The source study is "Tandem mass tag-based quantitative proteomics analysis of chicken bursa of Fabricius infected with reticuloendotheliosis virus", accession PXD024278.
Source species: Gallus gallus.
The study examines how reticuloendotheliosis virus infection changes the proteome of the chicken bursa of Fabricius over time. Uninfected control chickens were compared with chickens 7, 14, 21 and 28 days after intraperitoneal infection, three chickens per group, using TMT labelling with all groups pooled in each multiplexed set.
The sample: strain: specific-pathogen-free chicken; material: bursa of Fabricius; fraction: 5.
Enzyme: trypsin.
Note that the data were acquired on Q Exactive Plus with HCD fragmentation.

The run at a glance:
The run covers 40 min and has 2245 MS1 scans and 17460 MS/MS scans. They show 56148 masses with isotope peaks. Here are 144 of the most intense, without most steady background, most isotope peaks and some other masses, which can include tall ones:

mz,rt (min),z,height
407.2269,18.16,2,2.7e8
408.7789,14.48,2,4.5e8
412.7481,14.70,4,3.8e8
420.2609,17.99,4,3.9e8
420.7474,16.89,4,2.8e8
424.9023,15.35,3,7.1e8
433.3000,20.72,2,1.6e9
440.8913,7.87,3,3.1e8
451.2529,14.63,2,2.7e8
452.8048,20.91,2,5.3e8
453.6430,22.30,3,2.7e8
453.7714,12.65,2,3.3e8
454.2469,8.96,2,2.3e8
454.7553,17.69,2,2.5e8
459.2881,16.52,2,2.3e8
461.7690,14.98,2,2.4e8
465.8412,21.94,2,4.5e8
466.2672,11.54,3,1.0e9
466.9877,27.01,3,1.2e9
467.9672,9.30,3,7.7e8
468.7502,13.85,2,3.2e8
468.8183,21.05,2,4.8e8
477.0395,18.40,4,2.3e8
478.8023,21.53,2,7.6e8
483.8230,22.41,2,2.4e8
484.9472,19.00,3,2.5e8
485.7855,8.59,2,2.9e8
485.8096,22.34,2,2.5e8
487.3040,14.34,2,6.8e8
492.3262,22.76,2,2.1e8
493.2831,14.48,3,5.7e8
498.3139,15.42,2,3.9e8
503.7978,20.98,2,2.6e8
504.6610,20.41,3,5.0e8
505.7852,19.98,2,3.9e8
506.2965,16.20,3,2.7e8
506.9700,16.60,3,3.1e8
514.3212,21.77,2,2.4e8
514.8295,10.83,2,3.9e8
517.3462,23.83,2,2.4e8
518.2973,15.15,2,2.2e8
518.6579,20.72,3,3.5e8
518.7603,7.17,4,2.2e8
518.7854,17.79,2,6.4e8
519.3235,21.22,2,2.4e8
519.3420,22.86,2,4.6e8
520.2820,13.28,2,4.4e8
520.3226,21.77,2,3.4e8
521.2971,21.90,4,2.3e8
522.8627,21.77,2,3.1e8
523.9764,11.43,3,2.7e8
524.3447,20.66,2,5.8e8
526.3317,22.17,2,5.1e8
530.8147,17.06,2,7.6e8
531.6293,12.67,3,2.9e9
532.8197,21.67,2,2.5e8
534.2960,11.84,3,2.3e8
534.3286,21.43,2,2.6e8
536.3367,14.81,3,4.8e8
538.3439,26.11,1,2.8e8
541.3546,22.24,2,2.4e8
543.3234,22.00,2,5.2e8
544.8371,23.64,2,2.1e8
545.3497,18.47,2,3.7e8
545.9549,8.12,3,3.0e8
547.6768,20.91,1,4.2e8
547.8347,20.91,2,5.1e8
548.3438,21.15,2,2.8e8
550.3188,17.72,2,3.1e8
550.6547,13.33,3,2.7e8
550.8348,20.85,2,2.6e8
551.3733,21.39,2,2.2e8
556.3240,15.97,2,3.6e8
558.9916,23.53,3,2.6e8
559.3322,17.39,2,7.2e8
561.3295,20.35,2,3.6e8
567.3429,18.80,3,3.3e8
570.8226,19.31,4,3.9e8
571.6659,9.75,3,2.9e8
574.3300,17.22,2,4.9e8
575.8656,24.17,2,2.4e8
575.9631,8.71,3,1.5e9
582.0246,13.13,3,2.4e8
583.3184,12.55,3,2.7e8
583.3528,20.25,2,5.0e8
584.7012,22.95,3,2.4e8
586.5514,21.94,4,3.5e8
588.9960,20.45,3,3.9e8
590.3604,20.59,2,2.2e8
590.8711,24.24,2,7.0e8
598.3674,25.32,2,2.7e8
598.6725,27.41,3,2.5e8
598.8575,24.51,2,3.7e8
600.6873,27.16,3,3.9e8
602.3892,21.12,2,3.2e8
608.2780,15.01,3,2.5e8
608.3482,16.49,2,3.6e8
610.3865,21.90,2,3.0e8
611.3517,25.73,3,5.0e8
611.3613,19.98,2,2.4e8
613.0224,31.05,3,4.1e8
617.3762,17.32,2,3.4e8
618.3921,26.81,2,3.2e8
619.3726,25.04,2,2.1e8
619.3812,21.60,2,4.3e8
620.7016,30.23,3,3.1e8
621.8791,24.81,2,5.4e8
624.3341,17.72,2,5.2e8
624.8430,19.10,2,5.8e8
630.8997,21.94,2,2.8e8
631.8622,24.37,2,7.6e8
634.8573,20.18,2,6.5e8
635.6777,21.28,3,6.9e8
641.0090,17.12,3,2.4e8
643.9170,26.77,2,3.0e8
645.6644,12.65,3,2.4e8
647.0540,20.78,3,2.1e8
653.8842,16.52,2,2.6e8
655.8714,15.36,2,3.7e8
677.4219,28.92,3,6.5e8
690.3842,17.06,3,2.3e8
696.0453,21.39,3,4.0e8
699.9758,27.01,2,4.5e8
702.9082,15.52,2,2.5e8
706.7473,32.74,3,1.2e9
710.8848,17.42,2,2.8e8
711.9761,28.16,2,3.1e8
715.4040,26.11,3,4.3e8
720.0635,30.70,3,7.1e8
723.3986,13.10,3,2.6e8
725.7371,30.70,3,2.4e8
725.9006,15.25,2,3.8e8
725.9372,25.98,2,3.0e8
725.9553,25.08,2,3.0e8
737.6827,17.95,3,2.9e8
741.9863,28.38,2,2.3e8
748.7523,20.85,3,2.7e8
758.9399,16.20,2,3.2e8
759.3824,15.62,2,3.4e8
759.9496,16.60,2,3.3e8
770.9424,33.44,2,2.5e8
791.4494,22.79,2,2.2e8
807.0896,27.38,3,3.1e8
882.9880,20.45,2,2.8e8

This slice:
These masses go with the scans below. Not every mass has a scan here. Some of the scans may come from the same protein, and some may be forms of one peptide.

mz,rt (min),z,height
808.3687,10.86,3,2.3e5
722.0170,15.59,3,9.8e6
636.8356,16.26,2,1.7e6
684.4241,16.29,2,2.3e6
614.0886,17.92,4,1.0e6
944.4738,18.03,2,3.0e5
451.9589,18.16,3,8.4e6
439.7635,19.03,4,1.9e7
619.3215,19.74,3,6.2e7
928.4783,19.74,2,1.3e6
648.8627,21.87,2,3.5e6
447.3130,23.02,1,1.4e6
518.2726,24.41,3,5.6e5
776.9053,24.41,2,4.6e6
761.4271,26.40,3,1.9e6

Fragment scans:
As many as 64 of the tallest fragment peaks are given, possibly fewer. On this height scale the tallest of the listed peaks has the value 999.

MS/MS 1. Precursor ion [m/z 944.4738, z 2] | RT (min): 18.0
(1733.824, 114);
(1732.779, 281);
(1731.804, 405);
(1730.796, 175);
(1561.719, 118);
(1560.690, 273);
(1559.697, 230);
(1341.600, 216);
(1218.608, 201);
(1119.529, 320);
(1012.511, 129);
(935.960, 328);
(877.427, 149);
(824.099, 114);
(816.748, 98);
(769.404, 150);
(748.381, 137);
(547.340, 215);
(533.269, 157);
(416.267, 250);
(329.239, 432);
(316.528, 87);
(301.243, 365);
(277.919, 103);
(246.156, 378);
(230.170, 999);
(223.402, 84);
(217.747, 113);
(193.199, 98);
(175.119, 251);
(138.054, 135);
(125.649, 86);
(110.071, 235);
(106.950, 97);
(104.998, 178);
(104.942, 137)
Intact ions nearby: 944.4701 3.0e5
Peak annotations:
- 110.071: immonium H
- 175.119: y1
- 230.170: intact tag
- 246.156: y2
- 301.243: a1
- 329.239: b1
- 416.267: b2
- 533.269: y5
- 748.381: b5
- 769.404: y7
- 877.427: b6
- 935.960: p-NH3++
- 1218.608: b9
- 1341.600: y11-NH3
- 1559.697: y14
- 1560.690: y14 13C
Likeliest peptide: (+229.16)-VSGGW(+31.99)ELEVHGTEAR (strong)
Source protein: Complement component 1 Q subcomponent-binding protein, mitochondrial (C1QBP, A0A8V1AMS0)

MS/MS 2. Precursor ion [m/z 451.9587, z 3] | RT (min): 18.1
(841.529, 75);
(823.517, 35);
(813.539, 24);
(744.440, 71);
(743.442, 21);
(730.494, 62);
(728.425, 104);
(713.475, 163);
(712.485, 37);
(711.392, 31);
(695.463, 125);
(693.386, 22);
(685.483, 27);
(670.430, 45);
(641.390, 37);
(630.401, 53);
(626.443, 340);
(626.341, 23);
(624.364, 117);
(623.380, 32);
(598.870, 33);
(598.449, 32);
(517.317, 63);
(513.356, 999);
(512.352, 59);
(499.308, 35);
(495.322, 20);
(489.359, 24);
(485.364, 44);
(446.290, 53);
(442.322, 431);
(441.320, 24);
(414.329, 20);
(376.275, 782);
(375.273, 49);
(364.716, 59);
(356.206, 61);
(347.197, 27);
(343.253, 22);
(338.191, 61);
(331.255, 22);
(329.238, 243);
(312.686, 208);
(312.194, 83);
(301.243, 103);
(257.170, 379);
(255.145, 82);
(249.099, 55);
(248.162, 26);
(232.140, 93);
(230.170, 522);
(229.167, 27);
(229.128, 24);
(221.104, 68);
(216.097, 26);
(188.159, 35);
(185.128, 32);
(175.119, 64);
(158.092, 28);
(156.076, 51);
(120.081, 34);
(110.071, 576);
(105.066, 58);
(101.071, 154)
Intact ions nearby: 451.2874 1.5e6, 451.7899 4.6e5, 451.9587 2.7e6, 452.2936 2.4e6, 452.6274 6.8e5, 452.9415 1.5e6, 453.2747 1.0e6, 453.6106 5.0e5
Peak annotations:
- 101.071: immonium Q
- 110.071: immonium H
- 185.128: internal LA
- 216.097: internal SQ
- 230.170: intact tag
- 257.170: y2++
- 301.243: a1
- 312.686: y3-NH3++
- 329.238: b1
- 356.206: y4-NH3++
- 364.716: y4++
- 376.275: y1
- 414.329: a2
- 442.322: b2
- 485.364: a3
- 495.322: y2-H2O
- 513.356: b3
- 598.449: a4
- 623.380: y3-H2O
- 624.364: y3-NH3
- 626.443: b4
- 641.390: y3
- 685.483: a5
- 695.463: b5-H2O
- 711.392: y4-NH3
- 713.475: b5
- 728.425: y4
- 813.539: a6
- 823.517: b6-H2O
- 841.529: b6
Likeliest peptide: (+229.16)-VLALSQHK(+229.16) (very strong)
Source protein: Pumilio RNA binding family member 2 (PUM2, A0A8V0XR72)

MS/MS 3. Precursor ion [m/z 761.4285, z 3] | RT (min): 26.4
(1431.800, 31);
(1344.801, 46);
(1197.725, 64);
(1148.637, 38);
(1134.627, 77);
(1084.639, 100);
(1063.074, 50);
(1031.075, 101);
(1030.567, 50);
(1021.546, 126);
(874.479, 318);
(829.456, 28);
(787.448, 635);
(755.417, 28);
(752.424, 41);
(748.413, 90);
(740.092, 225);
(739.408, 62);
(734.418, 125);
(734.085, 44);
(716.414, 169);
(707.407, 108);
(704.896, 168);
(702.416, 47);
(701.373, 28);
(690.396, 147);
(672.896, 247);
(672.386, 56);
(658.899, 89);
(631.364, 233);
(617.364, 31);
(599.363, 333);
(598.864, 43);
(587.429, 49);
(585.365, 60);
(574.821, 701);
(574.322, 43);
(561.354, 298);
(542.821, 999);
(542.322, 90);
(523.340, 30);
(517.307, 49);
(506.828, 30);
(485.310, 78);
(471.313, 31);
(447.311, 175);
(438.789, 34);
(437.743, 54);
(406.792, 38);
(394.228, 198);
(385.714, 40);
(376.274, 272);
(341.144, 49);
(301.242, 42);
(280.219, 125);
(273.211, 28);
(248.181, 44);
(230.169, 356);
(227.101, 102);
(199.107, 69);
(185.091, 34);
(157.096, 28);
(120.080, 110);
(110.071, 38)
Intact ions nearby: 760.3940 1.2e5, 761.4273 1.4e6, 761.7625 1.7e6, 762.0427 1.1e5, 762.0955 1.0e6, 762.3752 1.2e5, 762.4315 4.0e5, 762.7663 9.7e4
Peak annotations:
- 120.080: immonium F
- 157.096: internal SP-CO
- 185.091: internal SP
- 199.107: internal PE-CO
- 227.101: internal PE
- 230.169: intact tag
- 341.144: internal PEN
- 376.274: y1
- 385.714: y5-NH3++
- 394.228: y5++
- 437.743: y6++
- 447.311: y2
- 517.307: b5++
- 561.354: y3
- 574.821: b6++
- 587.429: b1
- 631.364: b7++
- 672.386: y4-H2O
- 690.396: y4
- 704.896: b8++
- 739.408: b9-H2O++
- 740.092: p-CH4SO+++
- 748.413: b9++
- 755.417: p-H2O+++
- 787.448: y5
- 874.479: y6
- 1021.546: y7
- 1084.639: b6-CH4SO
- 1134.627: y8
- 1148.637: b6
- 1197.725: b7-CH4SO
Likeliest peptide: (+229.16)-K(+229.16)M(+15.99)GLEDLFSPENAK(+229.16) (very strong)
Source protein: Antithrombin-III (SERPINC1, A0A8V0YCY1)

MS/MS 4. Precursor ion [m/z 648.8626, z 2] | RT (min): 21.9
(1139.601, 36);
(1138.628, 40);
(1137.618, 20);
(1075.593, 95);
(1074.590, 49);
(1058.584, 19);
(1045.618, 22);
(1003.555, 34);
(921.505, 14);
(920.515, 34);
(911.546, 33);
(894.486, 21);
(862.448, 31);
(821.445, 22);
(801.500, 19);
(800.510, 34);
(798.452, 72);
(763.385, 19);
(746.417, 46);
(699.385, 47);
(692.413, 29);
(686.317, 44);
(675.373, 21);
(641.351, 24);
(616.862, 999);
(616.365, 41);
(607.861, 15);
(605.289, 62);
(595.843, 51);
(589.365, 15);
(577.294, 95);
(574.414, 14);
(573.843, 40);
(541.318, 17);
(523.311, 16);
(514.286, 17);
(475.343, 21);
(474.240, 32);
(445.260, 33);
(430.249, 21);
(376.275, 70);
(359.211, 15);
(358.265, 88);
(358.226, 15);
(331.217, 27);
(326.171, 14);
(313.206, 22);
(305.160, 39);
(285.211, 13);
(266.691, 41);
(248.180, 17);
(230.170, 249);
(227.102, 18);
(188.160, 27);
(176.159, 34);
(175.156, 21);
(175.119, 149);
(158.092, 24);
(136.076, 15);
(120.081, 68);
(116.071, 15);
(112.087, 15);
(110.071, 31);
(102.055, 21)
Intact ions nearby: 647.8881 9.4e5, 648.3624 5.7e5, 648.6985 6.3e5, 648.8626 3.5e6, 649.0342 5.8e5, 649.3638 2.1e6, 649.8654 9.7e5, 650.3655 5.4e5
Peak annotations:
- 102.055: immonium E
- 112.087: immonium R-NH3
- 120.081: immonium F
- 158.092: y1-NH3
- 175.119: y1
- 230.170: intact tag
- 305.160: y2-NH3
- 541.318: b3-CH4SO
- 616.862: p-CH4SO++
- 675.373: y6-NH3
- 692.413: y6
- 699.385: b5-CH4SO
- 763.385: b5
- 798.452: b6-CH4SO
- 821.445: y7
- 862.448: b6
- 920.515: y8
Likeliest peptide: (+229.16)-M(+15.99)VESAVIFR (strong)
Source protein: Regulator of nonsense transcripts 2 (UPF2, A0A8V0XJ43)

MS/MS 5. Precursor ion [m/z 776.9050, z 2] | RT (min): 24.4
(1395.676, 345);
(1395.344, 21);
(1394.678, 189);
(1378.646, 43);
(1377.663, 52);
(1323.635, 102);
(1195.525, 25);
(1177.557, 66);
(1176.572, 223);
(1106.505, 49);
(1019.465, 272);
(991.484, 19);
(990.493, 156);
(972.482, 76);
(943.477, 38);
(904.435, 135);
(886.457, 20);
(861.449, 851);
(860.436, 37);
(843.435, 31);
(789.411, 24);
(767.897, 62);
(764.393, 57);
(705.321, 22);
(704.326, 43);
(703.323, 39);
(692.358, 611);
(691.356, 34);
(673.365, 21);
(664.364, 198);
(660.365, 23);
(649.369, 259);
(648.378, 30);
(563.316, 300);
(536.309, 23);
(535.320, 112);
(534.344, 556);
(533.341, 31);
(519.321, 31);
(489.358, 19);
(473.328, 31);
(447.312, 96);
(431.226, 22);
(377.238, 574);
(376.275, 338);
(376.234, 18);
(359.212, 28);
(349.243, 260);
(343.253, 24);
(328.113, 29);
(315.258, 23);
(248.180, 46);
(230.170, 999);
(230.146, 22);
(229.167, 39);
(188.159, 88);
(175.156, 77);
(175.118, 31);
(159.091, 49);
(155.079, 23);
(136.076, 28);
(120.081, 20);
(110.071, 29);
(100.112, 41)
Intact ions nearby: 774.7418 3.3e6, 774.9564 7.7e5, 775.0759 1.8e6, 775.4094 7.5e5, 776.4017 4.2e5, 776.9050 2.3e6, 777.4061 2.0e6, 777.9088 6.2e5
Peak annotations:
- 120.081: immonium F
- 159.091: immonium W
- 230.170: intact tag
- 328.113: internal PDD
- 349.243: a1
- 376.275: y1
- 377.238: b1
- 431.226: y6++
- 447.312: y2
- 534.344: y3
- 535.320: a2
- 563.316: b2
- 649.369: y4
- 664.364: a3
- 692.358: b3
- 764.393: y5
- 767.897: p-H2O++
- 789.411: b4
- 843.435: y6-H2O
- 861.449: y6
- 904.435: b5
- 972.482: y7-H2O
- 990.493: y7
- 1019.465: b6
- 1106.505: b7
- 1176.572: y8
Likeliest peptide: (+229.16)-FWEPDDSAK(+229.16) (very strong)
Source protein: Pumilio RNA binding family member 2 (PUM2, A0A8V0XR72)

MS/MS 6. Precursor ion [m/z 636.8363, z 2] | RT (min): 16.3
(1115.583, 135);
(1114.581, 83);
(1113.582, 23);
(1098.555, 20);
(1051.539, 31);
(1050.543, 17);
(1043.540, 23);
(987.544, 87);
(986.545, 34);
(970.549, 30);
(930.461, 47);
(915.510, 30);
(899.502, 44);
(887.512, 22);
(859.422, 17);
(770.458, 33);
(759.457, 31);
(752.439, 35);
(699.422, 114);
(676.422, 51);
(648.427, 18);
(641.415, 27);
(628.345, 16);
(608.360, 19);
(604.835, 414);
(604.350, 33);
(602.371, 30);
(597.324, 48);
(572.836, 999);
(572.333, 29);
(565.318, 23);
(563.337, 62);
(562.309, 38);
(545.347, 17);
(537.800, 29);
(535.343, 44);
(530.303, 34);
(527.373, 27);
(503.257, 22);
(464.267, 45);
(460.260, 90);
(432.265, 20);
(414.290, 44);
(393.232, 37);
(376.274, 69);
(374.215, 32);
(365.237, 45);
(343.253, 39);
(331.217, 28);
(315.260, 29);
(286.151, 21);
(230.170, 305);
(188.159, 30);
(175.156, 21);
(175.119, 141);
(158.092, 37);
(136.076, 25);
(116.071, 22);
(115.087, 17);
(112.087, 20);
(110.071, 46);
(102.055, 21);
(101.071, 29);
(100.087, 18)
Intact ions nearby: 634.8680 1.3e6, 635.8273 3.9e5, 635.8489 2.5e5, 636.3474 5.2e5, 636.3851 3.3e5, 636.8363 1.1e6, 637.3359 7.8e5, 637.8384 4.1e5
Peak annotations:
- 101.071: immonium Q
- 112.087: immonium R-NH3
- 136.076: immonium Y
- 158.092: y1-NH3
- 175.119: y1
- 230.170: intact tag
- 365.237: a1
- 393.232: b1
- 464.267: b2
- 535.343: a3
- 563.337: b3
- 604.835: p-CH4SO++
- 648.427: a4
- 676.422: b4
- 759.457: b5-CH4SO
- 887.512: b6-CH4SO
- 1098.555: b7
Likeliest peptide: (+229.16)-YAVLM(+15.99)QM(+15.99)R (strong)
Source protein: Tudor-interacting repair regulator protein (NUDT16L1, Q9IAY5)
Another precursor seems to contribute: (+229.16)-LALNEEAQR, charge 2, m/z 636.86; its peaks: y3 374.215, b2 414.290, y4 503.257, b3 527.373, b4 641.415, b5 770.458, y7 859.422, b6 899.502, y8 930.461

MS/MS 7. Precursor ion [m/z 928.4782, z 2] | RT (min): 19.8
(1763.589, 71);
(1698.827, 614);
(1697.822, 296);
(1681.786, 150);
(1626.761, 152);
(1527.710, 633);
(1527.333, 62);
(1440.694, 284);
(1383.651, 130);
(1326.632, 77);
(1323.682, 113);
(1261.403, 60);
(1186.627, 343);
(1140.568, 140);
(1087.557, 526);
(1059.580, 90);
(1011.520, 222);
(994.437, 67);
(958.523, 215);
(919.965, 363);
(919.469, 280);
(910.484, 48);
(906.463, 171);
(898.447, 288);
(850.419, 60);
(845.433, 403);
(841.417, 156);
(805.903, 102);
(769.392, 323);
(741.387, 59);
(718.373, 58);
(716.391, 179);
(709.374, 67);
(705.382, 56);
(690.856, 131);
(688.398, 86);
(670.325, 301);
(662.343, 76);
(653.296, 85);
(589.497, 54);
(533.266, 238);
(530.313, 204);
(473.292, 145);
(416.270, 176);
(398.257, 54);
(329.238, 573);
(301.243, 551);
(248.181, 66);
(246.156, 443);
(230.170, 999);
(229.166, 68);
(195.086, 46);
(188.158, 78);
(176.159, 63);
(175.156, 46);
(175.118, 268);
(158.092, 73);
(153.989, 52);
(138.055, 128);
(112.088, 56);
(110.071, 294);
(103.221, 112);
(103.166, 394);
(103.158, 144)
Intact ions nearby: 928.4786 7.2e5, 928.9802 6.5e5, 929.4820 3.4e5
Against scan 1, the neutral mass is about 31.99 Da lighter. Recurring here: that scan's b1, b2, y1, y2, y5 and y7. Moved by the same mass: scan 1's b5 to 716.391, b6 to 845.433, b9 to 1186.627, y14 to 1527.710.
Peak annotations:
- 110.071: immonium H
- 112.088: immonium R-NH3
- 158.092: y1-NH3
- 175.118: y1
- 195.086: internal HG
- 230.170: intact tag
- 246.156: y2
- 301.243: a1
- 329.238: b1
- 398.257: b2-H2O
- 416.270: b2
- 473.292: b3
- 530.313: b4
- 533.266: y5
- 653.296: y6-NH3
- 662.343: b10++
- 670.325: y6
- 688.398: a5
- 690.856: b11++
- 716.391: b5
- 741.387: b12++
- 769.392: y7
- 805.903: b13++
- 841.417: b14++
- 845.433: b6
- 898.447: y8
- 919.469: p-H2O++
- 919.965: p-NH3++
- 958.523: b7
- 1011.520: y9
- 1087.557: b8
- 1140.568: y10
- 1186.627: b9
- 1323.682: b10
- 1326.632: y11
- 1383.651: y12
- 1440.694: y13
- 1527.710: y14
Likeliest peptide: (+229.16)-VSGGWELEVHGTEAR (very strong)
Source protein: Complement component 1 Q subcomponent-binding protein, mitochondrial (C1QBP, A0A8V1AMS0)

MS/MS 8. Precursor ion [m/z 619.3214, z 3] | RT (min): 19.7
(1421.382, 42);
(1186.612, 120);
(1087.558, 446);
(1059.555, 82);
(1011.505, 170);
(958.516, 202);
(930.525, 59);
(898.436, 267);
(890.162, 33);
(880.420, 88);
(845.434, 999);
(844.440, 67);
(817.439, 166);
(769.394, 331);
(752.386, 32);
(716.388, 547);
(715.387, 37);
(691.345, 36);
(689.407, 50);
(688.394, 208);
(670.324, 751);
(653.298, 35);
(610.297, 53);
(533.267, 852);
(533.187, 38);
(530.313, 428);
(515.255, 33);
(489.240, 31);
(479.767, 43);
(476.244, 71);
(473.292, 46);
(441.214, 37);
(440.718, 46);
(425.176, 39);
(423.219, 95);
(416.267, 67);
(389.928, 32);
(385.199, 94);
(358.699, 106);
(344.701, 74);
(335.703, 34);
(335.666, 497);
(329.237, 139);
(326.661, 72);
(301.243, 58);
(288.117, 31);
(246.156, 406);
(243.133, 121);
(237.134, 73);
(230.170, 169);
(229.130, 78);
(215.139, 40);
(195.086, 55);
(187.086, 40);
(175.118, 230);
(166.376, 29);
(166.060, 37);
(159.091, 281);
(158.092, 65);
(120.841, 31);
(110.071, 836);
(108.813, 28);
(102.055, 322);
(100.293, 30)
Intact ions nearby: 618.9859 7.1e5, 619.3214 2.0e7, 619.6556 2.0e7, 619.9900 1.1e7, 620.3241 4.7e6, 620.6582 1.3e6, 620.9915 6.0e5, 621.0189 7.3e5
The same neutral mass as scan 7, at another charge and at about the same time. Shared peaks include that scan's b7, b8, y1, y2, y5, y6, y7 and y8.
Peak annotations:
- 102.055: immonium E
- 110.071: immonium H
- 158.092: y1-NH3
- 159.091: immonium W
- 175.118: y1
- 195.086: internal HG
- 215.139: internal EL-CO
- 229.130: y2-NH3
- 230.170: intact tag
- 237.134: internal VH
- 243.133: internal EL
- 246.156: y2
- 288.117: internal GTE
- 301.243: a1
- 326.661: y6-H2O++
- 329.237: b1
- 335.666: y6++
- 385.199: y7++
- 416.267: b2
- 425.176: internal HGTE
- 440.718: y8-H2O++
- 473.292: b3
- 476.244: y4
- 515.255: y5-H2O
- 530.313: b4
- 533.267: y5
- 653.298: y6-NH3
- 670.324: y6
- 688.394: a5
- 716.388: b5
- 769.394: y7
- 817.439: a6
- 845.434: b6
- 880.420: y8-H2O
- 898.436: y8
- 930.525: a7
- 958.516: b7
- 1087.558: b8
Likeliest peptide: (+229.16)-VSGGWELEVHGTEAR (very strong)
Source protein: Complement component 1 Q subcomponent-binding protein, mitochondrial (C1QBP, A0A8V1AMS0)

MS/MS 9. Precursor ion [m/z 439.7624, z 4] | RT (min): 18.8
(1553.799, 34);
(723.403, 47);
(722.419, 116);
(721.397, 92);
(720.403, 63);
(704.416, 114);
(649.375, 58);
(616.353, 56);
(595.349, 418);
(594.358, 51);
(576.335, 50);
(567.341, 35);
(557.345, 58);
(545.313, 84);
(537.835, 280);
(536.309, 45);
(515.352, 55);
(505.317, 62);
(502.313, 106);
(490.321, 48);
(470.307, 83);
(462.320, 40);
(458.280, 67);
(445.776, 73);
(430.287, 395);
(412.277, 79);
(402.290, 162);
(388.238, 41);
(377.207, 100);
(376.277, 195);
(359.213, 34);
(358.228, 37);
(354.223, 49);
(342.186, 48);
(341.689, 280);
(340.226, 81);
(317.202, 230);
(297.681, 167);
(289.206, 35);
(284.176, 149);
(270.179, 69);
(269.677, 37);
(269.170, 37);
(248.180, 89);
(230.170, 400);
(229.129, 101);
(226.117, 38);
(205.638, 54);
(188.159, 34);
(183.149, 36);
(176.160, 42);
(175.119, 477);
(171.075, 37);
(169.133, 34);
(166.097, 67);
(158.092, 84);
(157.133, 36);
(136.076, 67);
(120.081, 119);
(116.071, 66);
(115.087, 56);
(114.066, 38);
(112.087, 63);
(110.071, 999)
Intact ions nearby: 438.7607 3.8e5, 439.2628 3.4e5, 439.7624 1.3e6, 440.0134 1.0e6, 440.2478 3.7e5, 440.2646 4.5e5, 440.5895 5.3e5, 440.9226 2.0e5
Peak annotations:
- 110.071: immonium H
- 112.087: immonium R-NH3
- 158.092: y1-NH3
- 175.119: y1
- 230.170: intact tag
- 284.176: b3++
- 289.206: a1
- 317.202: b1
- 341.689: b4++
- 377.207: b5++
- 402.290: a2
- 412.277: b2-H2O
- 430.287: b2
- 445.776: y5++
- 502.313: y6++
- 515.352: y2-NH3
- 537.835: y7++
- 567.341: b3
- 595.349: y8++
Likeliest peptide: (+229.16)-SIHDALC(+57.02)VVK(+229.16)R (very strong)
Source protein: T-complex protein 1 subunit alpha (TCP1, Q5ZMG9)

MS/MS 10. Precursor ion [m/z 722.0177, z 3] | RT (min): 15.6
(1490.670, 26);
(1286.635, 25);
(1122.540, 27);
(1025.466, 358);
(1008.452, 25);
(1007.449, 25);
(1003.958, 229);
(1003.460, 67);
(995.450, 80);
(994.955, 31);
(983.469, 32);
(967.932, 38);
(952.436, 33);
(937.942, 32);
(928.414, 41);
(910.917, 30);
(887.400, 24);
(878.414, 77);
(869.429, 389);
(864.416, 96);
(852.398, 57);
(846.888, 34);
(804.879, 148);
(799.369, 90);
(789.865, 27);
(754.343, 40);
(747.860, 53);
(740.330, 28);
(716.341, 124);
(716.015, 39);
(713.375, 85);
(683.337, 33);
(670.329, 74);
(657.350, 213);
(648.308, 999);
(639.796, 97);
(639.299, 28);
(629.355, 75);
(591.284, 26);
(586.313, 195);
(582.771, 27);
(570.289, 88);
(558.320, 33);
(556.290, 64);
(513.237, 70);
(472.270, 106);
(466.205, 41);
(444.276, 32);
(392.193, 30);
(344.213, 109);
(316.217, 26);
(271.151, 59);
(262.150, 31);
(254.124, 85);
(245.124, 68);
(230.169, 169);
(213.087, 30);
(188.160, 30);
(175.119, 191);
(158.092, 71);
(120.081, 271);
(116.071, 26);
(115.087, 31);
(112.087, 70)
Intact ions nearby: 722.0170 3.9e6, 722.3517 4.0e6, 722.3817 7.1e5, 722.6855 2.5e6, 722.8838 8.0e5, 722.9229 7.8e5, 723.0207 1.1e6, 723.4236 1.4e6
Peak annotations:
- 112.087: immonium R-NH3
- 120.081: immonium F
- 158.092: y1-NH3
- 175.119: y1
- 213.087: internal PD
- 230.169: intact tag
- 245.124: y2-NH3
- 262.150: y2
- 271.151: internal NR
- 316.217: a1
- 344.213: b1
- 392.193: y3-NH3
- 444.276: a2
- 472.270: b2
- 513.237: y8++
- 556.290: y4
- 558.320: a3
- 570.289: b8++
- 582.771: y9-NH3++
- 586.313: b3
- 591.284: y9++
- 629.355: a4
- 639.299: y10-H2O++
- 639.796: y10-NH3++
- 648.308: y10++
- 657.350: b4
- 670.329: y5
- 683.337: b10++
- 716.015: p-H2O+++
- 716.341: p-NH3+++
- 747.860: b11++
- 754.343: y12++
- 789.865: y13++
- 799.369: y6
- 804.879: b12++
- 846.888: y14++
- 852.398: b6-NH3
- 869.429: b6
- 878.414: b13++
- 910.917: y15++
- 928.414: y7
- 983.469: b7
- 1007.449: y8-H2O
- 1008.452: y8-H2O 13C
- 1025.466: y8
- 1122.540: b8-NH3
- 1490.670: y12-NH3
Likeliest peptide: (+229.16)-NQNAPDNRPEENFFSR (very strong)
Source protein: Regulator of nonsense transcripts 2 (UPF2, A0A8V0XJ43)

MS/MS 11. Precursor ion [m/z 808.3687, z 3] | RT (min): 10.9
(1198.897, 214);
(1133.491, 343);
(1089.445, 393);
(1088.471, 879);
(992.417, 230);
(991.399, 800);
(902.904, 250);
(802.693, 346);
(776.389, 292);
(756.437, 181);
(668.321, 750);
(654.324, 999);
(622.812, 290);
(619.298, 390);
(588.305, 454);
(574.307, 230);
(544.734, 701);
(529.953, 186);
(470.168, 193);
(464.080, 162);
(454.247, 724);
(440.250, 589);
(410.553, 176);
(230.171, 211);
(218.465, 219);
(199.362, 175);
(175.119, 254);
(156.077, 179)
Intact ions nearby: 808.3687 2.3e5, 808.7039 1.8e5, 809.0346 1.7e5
Peak annotations:
- 175.119: y1
- 230.171: intact tag
- 454.247: b3++
- 470.168: internal PPC(+57.02)D
- 544.734: y9++
- 588.305: b6++
- 619.298: y5
- 668.321: b7++
- 802.693: p-NH3+++
- 902.904: b11++
- 991.399: y8
- 1088.471: y9
Likeliest peptide: (+229.16)-K(+229.16)C(+57.02)C(+57.02)PGNC(+57.02)PPC(+57.02)DQVC(+57.02)GR (strong)
Source protein: Nuclear transcription factor, X-box binding like 1 (NFXL1, E1C027)

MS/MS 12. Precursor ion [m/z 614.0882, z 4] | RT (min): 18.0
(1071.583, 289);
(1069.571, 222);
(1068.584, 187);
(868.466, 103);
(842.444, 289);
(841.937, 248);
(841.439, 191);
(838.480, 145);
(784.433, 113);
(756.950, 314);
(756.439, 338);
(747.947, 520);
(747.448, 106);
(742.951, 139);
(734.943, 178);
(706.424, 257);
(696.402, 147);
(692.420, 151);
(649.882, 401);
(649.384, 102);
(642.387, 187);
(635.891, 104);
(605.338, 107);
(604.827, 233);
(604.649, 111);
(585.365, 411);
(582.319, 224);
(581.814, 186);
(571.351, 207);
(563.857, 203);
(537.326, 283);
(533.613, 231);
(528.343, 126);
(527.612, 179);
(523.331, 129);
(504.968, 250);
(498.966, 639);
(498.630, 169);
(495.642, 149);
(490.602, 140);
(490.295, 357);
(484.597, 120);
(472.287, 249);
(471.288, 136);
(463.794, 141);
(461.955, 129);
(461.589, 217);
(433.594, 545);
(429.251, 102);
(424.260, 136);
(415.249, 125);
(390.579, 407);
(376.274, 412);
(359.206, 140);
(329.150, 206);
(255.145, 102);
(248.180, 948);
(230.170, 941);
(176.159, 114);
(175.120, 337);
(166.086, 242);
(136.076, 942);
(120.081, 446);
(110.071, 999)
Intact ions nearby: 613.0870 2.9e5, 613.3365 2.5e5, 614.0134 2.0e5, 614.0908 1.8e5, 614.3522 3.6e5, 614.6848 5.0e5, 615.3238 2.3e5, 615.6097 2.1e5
Peak annotations:
- 110.071: immonium H
- 120.081: immonium F
- 175.120: y1
- 230.170: intact tag
- 255.145: y2-NH3
- 359.206: y3
- 461.589: b9+++
- 463.794: b5++
- 472.287: y4
- 490.602: b10+++
- 533.613: b11+++
- 537.326: b6++
- 571.351: y5
- 604.649: b13+++
- 642.387: y6
- 756.439: y7
- 838.480: y8-NH3
- 1071.583: y10
Likeliest peptide: (+229.16)-K(+229.16)PGQGFHGN(+0.98)SEVNAVLSPR (strong)
Source protein: Pumilio RNA binding family member 2 (PUM2, A0A8V0XR72)

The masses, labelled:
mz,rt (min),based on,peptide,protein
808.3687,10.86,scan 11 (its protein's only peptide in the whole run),(+229.16)-K(+229.16)C(+57.02)C(+57.02)PGNC(+57.02)PPC(+57.02)DQVC(+57.02)GR,NFXL1 (rests on one peptide)
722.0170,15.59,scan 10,(+229.16)-NQNAPDNRPEENFFSR,UPF2
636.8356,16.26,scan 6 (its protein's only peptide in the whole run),(+229.16)-YAVLM(+15.99)QM(+15.99)R,NUDT16L1 (rests on one peptide)
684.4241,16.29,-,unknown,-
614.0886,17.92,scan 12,(+229.16)-K(+229.16)PGQGFHGN(+0.98)SEVNAVLSPR,PUM2
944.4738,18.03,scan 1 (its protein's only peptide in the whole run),(+229.16)-VSGGW(+31.99)ELEVHGTEAR,C1QBP (rests on one peptide)
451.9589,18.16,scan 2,(+229.16)-VLALSQHK(+229.16),PUM2
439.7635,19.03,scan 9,(+229.16)-SIHDALC(+57.02)VVK(+229.16)R,TCP1
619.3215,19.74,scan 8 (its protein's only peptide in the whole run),(+229.16)-VSGGWELEVHGTEAR,C1QBP (rests on one peptide)
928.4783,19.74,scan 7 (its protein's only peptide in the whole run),(+229.16)-VSGGWELEVHGTEAR,C1QBP (rests on one peptide)
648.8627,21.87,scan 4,(+229.16)-M(+15.99)VESAVIFR,UPF2
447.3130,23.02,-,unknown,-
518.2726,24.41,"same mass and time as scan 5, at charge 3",(+229.16)-FWEPDDSAK(+229.16),PUM2
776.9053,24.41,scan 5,(+229.16)-FWEPDDSAK(+229.16),PUM2
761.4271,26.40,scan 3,(+229.16)-K(+229.16)M(+15.99)GLEDLFSPENAK(+229.16),SERPINC1

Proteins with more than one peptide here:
- Scans 2, 5 and 12: 3 peptides of Pumilio RNA binding family member 2 (PUM2, A0A8V0XR72). These scans cover residues 24-32, 65-83 and 947-954 of its 1064 residues.
- Scans 4 and 10: 2 peptides of Regulator of nonsense transcripts 2 (UPF2, A0A8V0XJ43). These scans cover residues 171-186 and 907-915 of its 1296 residues.